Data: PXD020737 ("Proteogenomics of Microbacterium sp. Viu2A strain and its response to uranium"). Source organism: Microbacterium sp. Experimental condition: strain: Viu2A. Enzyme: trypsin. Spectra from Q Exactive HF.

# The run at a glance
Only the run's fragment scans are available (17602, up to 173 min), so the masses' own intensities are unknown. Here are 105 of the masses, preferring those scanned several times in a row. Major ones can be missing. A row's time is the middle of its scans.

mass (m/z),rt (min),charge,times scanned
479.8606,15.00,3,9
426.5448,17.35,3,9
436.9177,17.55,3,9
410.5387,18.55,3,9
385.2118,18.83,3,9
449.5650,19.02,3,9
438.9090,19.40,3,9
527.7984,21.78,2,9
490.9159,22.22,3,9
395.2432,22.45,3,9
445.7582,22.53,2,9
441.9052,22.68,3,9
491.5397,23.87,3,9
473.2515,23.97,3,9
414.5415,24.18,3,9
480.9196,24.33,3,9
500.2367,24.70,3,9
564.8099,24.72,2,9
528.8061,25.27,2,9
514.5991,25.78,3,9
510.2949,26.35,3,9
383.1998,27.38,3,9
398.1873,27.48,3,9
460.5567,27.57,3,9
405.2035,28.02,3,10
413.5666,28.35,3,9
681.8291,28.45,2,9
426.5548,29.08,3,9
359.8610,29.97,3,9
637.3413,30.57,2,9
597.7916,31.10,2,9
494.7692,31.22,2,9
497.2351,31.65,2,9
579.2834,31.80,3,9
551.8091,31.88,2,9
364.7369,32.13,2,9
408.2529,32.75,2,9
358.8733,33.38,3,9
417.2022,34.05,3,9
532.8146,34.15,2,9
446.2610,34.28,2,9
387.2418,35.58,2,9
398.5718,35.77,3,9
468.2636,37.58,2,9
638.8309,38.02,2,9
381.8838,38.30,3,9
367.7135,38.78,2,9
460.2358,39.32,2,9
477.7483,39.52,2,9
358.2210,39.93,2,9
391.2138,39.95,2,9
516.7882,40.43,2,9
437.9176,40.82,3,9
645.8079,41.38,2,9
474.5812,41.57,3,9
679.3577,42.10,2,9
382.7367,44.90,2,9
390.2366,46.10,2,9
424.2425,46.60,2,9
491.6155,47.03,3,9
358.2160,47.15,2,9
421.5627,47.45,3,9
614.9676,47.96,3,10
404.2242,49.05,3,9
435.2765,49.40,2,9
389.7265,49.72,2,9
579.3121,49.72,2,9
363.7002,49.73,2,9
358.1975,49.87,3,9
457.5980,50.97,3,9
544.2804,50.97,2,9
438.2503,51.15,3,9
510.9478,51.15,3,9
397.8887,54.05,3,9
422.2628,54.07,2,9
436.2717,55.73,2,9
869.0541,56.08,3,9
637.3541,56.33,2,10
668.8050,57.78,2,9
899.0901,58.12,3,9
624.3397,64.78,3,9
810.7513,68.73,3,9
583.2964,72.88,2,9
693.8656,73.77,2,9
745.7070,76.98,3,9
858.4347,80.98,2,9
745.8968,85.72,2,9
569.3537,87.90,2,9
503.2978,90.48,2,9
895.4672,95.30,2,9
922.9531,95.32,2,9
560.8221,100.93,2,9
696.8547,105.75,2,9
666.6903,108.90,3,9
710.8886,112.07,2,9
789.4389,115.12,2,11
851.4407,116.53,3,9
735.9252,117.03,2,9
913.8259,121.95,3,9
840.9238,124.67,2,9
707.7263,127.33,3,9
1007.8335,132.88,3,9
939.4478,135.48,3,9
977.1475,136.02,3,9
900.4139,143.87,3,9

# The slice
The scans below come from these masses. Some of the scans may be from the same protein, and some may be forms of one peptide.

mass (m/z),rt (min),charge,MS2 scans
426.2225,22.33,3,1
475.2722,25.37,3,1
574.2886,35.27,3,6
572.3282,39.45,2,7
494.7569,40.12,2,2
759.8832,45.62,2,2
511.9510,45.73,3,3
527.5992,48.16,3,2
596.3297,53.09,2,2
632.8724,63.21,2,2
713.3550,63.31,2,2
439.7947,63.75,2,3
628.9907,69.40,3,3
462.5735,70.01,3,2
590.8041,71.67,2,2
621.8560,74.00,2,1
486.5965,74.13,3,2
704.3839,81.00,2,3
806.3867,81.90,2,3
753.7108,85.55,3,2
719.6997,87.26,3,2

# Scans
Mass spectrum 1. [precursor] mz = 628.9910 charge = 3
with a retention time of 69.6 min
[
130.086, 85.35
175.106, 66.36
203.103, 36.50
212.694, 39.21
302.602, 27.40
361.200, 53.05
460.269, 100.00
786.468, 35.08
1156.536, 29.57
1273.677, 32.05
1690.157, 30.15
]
Fragment annotation: y3 (460.27), a2 (175.11), y2 (361.20), b2 (203.10), y7 (786.47), y12 (1273.68), b12 (1156.54)
Proposed sequence: TTSNAHTLTGDGVGIVWR (very likely, 90%)

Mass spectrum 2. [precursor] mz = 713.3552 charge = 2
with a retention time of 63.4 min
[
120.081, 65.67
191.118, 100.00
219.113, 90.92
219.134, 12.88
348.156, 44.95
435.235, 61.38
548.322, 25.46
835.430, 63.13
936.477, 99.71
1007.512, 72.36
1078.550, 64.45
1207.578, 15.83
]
Fragment annotation: a2 (191.12), y8 (936.48), b2 (219.11), y9 (1007.51), Imm-F (120.08), y10 (1078.55), y7 (835.43), y3 (435.24), b3 (348.16), y4 (548.32)
Proposed sequence: AFEAATGTEIPYR (near certain, 99%)

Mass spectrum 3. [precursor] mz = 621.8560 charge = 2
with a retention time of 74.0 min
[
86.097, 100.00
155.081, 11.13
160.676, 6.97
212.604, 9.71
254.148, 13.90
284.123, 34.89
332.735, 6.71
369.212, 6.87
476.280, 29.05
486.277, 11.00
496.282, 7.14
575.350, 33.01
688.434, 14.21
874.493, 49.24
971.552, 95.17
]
Fragment annotation: Imm-L/I (86.10), y9 (971.55), y8 (874.49), PGE internal (284.12), y5 (575.35), y4 (476.28), y6 (688.43), b3-H2O (254.15), PG internal (155.08), y9 2+ (486.28), b4 (369.21)
Proposed sequence: ASLPGEIVLTSR (very likely, 90%)

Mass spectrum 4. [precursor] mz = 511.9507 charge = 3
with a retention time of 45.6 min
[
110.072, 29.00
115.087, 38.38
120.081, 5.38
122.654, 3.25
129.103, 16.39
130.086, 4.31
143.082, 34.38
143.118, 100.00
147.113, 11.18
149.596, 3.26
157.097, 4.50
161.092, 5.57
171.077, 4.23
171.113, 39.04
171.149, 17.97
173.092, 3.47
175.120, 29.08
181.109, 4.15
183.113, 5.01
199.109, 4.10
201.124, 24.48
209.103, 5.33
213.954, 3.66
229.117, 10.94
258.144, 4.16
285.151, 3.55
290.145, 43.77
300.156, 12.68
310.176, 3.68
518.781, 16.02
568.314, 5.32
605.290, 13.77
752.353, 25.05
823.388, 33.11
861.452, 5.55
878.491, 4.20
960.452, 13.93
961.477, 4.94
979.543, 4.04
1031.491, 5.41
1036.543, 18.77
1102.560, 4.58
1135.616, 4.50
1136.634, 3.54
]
Fragment annotation: a2 (143.12), b2 (171.11), y1-H2O (129.10), y9 2+ (518.78), b3 (300.16), y1 (147.11), y7-NH3 (861.45), y10 2+ (568.31), y10 (1135.62), y1-NH3 (130.09), y7 (878.49), y2-NH3 (258.14)
Proposed sequence: GLEVVGTGYRVQQK (near certain, 99%)
Probable second peptide in the scan: AATSTAAHAFSLDDR, 3+, precursor 511.91. Ions: b2 (143.08), y1 (175.12), y2 (290.15), y5 (605.29), y6 (752.35), y8 (960.45), y9 (1031.49)

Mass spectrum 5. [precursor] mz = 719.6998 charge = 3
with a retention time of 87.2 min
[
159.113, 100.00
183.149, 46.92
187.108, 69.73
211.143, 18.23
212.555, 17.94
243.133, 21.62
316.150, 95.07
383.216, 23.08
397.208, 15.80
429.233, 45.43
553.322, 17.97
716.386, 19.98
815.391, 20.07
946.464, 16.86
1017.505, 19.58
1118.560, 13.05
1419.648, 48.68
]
Fragment annotation: a2 (159.11), b3 (316.15), b2 (187.11), y13 (1419.65), PL-CO internal (183.15), b4 (429.23), y3 (383.22), EL internal (243.13), y15 2+ (815.39), y6 (716.39), y9 (1017.51), PL internal (211.14), y5 (553.32), y8 (946.46), PLAD internal (397.21), y10 (1118.56)
Proposed sequence: SVELVPLADDTATEYGIAHR (near certain, 99%)

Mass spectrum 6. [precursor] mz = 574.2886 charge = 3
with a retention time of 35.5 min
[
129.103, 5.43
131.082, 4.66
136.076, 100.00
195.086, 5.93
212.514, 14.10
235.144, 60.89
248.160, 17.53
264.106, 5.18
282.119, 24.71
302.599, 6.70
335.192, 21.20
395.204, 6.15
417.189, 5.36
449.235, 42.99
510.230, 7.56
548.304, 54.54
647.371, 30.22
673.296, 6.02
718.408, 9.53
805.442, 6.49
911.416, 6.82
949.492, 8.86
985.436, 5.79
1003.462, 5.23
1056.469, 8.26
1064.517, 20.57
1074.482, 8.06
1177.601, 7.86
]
Fragment annotation: Imm-Y (136.08), a2 (235.14), y5 (548.30), y4 (449.24), y6 (647.37), SGH internal (282.12), y3 (335.19), y11 (1064.52), y2 (248.16), y7 (718.41), y10 (949.49), b11-H2O (1056.47), b11 (1074.48), y12 (1177.60), y8 (805.44), SGHL internal (395.20), GH internal (195.09), b10-H2O (985.44), y1-H2O (129.10), SGH-H2O internal (264.11)
Proposed sequence: VYSGHLDSGSAVVNSTK (near certain, 99%)

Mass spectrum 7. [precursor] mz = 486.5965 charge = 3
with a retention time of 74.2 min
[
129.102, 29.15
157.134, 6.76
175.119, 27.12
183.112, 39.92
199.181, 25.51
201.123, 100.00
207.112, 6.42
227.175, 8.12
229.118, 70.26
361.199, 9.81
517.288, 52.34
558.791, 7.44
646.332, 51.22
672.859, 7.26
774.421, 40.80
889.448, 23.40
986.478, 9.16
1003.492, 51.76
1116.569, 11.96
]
Fragment annotation: a2 (201.12), b2 (229.12), y4 (517.29), y8 (1003.49), y5 (646.33), y6 (774.42), y1 (175.12), IL-CO internal (199.18), y7 (889.45), y9 (1116.57), y2 (361.20), y8-NH3 (986.48), IL internal (227.18), y9 2+ (558.79), y11 2+ (672.86)
Proposed sequence: LDILNDKEGVWR (near certain, 99%)

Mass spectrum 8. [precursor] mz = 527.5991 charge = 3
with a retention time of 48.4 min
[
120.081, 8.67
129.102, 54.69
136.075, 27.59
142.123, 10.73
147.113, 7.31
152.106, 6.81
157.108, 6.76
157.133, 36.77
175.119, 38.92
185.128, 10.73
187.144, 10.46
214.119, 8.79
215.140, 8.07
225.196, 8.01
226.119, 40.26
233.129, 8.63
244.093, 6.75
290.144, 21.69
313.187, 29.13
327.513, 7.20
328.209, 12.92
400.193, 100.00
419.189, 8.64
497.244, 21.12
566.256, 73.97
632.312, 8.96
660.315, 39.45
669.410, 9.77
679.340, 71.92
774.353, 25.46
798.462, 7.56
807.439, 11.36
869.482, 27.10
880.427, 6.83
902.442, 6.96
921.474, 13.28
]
Fragment annotation: b3 (400.19), y4 (566.26), y5 (679.34), b5 (660.32), y1 (175.12), Imm-Y (136.08), b6 (774.35), y2 (290.14), b4 (497.24), y7 (921.47), y6 (807.44), a5 (632.31), Imm-F (120.08), y3 (419.19), b7 (902.44), y1-H2O (157.11), QD internal (244.09)
Proposed sequence: RQDPYNKLFEDR (near certain, 99%)

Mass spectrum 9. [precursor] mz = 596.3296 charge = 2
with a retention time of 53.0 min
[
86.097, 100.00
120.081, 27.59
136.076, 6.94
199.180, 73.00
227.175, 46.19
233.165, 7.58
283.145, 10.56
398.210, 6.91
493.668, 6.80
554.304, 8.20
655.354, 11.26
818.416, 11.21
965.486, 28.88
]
Fragment annotation: Imm-L/I (86.10), a2 (199.18), b2 (227.18), y8 (965.49), Imm-F (120.08), y6 (655.35), y7 (818.42), y5 (554.30), Imm-Y (136.08), y3 (398.21)
Proposed sequence: ILFYTGVNHK (near certain, 99%)

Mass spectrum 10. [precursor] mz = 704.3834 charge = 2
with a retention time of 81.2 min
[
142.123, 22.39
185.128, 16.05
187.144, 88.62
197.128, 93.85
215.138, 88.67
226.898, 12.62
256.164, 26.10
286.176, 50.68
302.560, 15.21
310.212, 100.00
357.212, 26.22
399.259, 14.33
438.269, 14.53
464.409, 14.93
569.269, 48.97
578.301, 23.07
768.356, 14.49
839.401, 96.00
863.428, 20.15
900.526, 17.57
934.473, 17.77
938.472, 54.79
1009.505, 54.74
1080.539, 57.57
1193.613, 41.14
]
Fragment annotation: b3-H2O (310.21), y9 (839.40), b2-H2O (197.13), b2 (215.14), a2 (187.14), y12 (1080.54), y10 (938.47), y11 (1009.51), TLA internal (286.18), y6 (569.27), y13 (1193.61), TLAA internal (357.21), LAA internal (256.16), LA internal (185.13), y8 (768.36), b4 (399.26)
Proposed sequence: ITLAAVAQAHGLDAG (near certain, 99%)

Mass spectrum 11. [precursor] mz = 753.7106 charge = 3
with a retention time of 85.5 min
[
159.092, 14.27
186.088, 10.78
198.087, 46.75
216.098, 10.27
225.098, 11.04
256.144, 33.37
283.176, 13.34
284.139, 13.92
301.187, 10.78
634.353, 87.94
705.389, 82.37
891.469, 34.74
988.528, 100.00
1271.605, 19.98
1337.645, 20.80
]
Fragment annotation: y9 (988.53), y6 (634.35), y7 (705.39), b3-H2O (198.09), y8 (891.47), PW-CO internal (256.14), y12 (1337.65), b13 (1271.61), Imm-W (159.09), PW internal (284.14), SH internal (225.10), AN internal (186.09), b3 (216.10)
Proposed sequence: GTGIANAISHGYEPWAGSITTR (very likely, 90%)

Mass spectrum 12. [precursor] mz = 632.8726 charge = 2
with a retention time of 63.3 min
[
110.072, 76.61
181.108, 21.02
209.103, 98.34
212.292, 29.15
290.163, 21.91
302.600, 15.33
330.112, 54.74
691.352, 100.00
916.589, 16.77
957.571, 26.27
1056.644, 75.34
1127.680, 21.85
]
Fragment annotation: b2 (209.10), Imm-H (110.07), y10 (1056.64), y9 (957.57), b3-H2O (290.16), y11 (1127.68), a2 (181.11)
Proposed sequence: HAVATEALLLAR (very likely, 90%)

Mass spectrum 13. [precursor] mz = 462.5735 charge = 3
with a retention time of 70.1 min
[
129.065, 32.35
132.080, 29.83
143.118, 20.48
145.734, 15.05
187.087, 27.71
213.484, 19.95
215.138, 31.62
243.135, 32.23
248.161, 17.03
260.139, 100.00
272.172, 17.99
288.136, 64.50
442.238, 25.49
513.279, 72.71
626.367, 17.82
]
Fragment annotation: a2 (260.14), y5 (513.28), b2 (288.14), AG internal (129.07), LE internal (243.14), TL internal (215.14), y4 (442.24), y6 (626.37), y2 (248.16)
Proposed sequence: TWLEETLAGHTK (very likely, 90%)

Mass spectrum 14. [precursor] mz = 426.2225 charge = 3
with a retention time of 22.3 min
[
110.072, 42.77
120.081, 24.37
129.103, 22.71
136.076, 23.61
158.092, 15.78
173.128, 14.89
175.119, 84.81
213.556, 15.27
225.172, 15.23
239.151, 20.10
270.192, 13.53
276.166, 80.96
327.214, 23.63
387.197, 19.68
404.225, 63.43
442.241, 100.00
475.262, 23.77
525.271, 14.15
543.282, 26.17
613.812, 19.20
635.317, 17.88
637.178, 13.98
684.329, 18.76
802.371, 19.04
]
Fragment annotation: no ion series assigned
Proposed sequence: unidentified

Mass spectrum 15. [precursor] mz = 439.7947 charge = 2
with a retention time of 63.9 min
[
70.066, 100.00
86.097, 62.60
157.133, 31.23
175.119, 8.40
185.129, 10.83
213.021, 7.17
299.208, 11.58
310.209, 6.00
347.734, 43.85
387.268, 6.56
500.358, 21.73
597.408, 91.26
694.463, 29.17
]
Fragment annotation: Imm-P (70.07), y5 (597.41), Imm-L/I (86.10), y6 2+ (347.73), a2 (157.13), y6 (694.46), y4 (500.36), y5 2+ (299.21), b2 (185.13), y1 (175.12), y3 (387.27)
Proposed sequence: IAPPLVIR (near certain, 99%)

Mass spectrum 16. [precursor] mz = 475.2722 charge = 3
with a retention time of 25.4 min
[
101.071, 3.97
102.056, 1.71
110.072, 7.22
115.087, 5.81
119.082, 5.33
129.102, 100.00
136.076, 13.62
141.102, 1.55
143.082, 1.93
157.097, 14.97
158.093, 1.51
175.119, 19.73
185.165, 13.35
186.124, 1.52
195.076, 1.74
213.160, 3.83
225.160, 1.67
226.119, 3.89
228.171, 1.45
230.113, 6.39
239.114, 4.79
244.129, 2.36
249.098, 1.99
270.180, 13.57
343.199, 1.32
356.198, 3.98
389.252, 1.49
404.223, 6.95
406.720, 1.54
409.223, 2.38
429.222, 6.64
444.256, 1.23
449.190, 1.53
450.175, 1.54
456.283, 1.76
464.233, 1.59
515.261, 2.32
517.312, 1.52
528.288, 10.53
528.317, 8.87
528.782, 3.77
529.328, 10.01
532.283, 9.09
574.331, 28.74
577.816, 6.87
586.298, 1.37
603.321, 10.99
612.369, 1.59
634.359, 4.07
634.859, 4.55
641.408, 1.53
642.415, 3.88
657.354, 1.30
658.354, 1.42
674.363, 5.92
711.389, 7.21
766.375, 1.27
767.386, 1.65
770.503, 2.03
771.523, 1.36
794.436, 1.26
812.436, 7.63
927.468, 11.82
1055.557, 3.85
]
Fragment annotation: a2 (129.10), y5 (574.33), y1 (175.12), b2 (157.10), b3 (270.18), VL-CO internal (185.17), y8 (927.47), y9 2+ (528.29), y7 (812.44), Imm-H (110.07), y6 (711.39), y10 2+ (577.82), QT internal (230.11), TH internal (239.11), y11 2+ 13C (634.86), y11 2+ (634.36), y6 2+ (356.20), Imm-Q (101.07), y9 (1055.56), VL internal (213.16), KD internal (244.13), LVKD internal (456.28), b6 (612.37), y8 2+ (464.23), y7 2+ (406.72), y4 (517.31), y3-H2O 2+ (186.12), y1-NH3 (158.09), y3 (389.25), VK internal (228.17), VKD internal (343.20), y7-H2O (794.44)
Proposed sequence: GVLVKDTHGQTIR (near certain, 99%)

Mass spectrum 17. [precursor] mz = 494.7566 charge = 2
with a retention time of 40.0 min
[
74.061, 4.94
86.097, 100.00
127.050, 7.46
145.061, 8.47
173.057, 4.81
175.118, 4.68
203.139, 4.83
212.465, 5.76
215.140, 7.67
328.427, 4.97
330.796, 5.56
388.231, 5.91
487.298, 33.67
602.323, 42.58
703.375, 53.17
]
Fragment annotation: Imm-L/I (86.10), y6 (703.38), y5 (602.32), y4 (487.30), a2 (145.06), LT internal (215.14), y3 (388.23), Imm-T (74.06), b2 (173.06), y1 (175.12)
Proposed sequence: GDLTDVNVR (near certain, 99%)

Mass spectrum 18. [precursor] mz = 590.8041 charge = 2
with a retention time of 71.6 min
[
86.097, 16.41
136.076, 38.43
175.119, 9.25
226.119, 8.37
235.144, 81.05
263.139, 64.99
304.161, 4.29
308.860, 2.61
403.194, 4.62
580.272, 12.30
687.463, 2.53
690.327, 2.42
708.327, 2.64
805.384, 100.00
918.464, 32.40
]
Fragment annotation: y6 (805.38), a2 (235.14), b2 (263.14), Imm-Y (136.08), y7 (918.46), Imm-L/I (86.10), y4 (580.27), y1 (175.12), PQ internal (226.12), y6 2+ (403.19), y2 (304.16), y5 (708.33), y5-H2O (690.33)
Proposed sequence: YVLPQFEER (near certain, 99%)

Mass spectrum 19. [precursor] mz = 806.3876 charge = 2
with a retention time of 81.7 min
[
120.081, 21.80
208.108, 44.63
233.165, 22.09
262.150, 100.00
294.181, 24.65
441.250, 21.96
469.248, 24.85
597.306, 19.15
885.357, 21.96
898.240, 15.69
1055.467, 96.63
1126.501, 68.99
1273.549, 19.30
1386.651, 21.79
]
Fragment annotation: y2 (262.15), y9 (1055.47), y10 (1126.50), b2-H2O (208.11), b4-NH3 (469.25), y7 (885.36), Imm-F (120.08), y12 (1386.65), b6-NH3 (597.31)
Proposed sequence: QPLFAGIEYSEDSR (very likely, 90%)

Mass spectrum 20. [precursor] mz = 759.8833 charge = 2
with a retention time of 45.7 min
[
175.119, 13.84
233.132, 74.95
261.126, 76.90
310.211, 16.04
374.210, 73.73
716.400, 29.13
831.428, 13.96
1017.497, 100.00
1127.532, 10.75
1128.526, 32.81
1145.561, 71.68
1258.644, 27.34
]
Fragment annotation: y9 (1017.50), b2 (261.13), a2 (233.13), b3 (374.21), y10 (1145.56), y10-NH3 (1128.53), y6 (716.40), y11 (1258.64), b3-CH4SO (310.21), y7 (831.43), y1 (175.12), y10-H2O (1127.53)
Proposed sequence: M[Oxidation]LIQGEDAQQTIR (near certain, 99%)

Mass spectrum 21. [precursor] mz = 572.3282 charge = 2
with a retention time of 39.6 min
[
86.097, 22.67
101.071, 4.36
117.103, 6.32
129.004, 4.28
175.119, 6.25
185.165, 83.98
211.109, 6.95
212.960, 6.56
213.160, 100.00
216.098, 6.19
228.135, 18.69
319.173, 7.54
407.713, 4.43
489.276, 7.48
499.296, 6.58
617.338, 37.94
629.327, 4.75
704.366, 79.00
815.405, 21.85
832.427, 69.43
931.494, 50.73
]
Fragment annotation: b2 (213.16), a2 (185.17), y8 (704.37), y9 (832.43), y10 (931.49), y7 (617.34), Imm-L/I (86.10), y9-NH3 (815.41), VQ internal (228.14), y3 (319.17), y5 (489.28), y1 (175.12), QS internal (216.10), y9-H2O 2+ (407.71), Imm-Q (101.07)
Proposed sequence: VLVQSGAGLGSR (near certain, 99%)

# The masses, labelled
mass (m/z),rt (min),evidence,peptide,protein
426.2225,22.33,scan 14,no label,-
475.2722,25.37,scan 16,GVLVKDTHGQTIR,rocD
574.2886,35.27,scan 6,VYSGHLDSGSAVVNSTK,fusA
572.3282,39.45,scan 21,VLVQSGAGLGSR,ald
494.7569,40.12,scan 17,GDLTDVNVR,ABC transporter substrate-binding protein (A0A4Y4BBE4)
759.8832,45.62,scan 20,M[Oxidation]LIQGEDAQQTIR,Ribonuclease E (A0AAD3X5V5)
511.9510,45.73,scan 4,GLEVVGTGYRVQQK,rplF
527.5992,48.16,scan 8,RQDPYNKLFEDR,ATP-dependent Clp protease proteolytic subunit (A0ACD4BAA0)
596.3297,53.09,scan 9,ILFYTGVNHK,fusA
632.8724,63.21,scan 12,HAVATEALLLAR,Dipeptidase (A0A4Y4B359)
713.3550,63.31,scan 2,AFEAATGTEIPYR,galE
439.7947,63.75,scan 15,IAPPLVIR,rocD
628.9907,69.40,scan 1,TTSNAHTLTGDGVGIVWR,sdhA
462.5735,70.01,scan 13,TWLEETLAGHTK,ATP-dependent Clp protease proteolytic subunit (A0ACD4BAA0)
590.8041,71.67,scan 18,YVLPQFEER,ATP-dependent Clp protease proteolytic subunit (A0ACD4BAA0)
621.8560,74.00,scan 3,ASLPGEIVLTSR,ddl
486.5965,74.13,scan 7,LDILNDKEGVWR,Succinate dehydrogenase iron-sulfur subunit (A0ACD4B9V7)
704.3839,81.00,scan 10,ITLAAVAQAHGLDAG,ald
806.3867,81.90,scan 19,QPLFAGIEYSEDSR,mqo
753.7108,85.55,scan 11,GTGIANAISHGYEPWAGSITTR,typA
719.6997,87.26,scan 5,SVELVPLADDTATEYGIAHR,ileS

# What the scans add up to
- Scans 6 and 9: 2 peptides of Elongation factor G (fusA, A0A4Y4B0X9, Microbacterium maritypicum). These scans cover residues 32-41 and 338-354 of its 704 residues.
- Scans 8, 13 and 18: 3 peptides of ATP-dependent Clp protease proteolytic subunit (NMQ05_07520, A0ACD4BAA0, Microbacterium maritypicum). These scans cover residues 17-25, 32-43 and 165-176 of its 213 residues.
- Scans 10 and 21: 2 peptides of Alanine dehydrogenase (ald, A0AAJ5V9D9, Microbacterium maritypicum). These scans cover residues 33-44 and 350-364 of its 364 residues.
- Scans 15 and 16: 2 peptides of ornithine aminotransferase (rocD, A0A4Y4BBV9, Microbacterium maritypicum). These scans cover residues 364-384 of its 401 residues.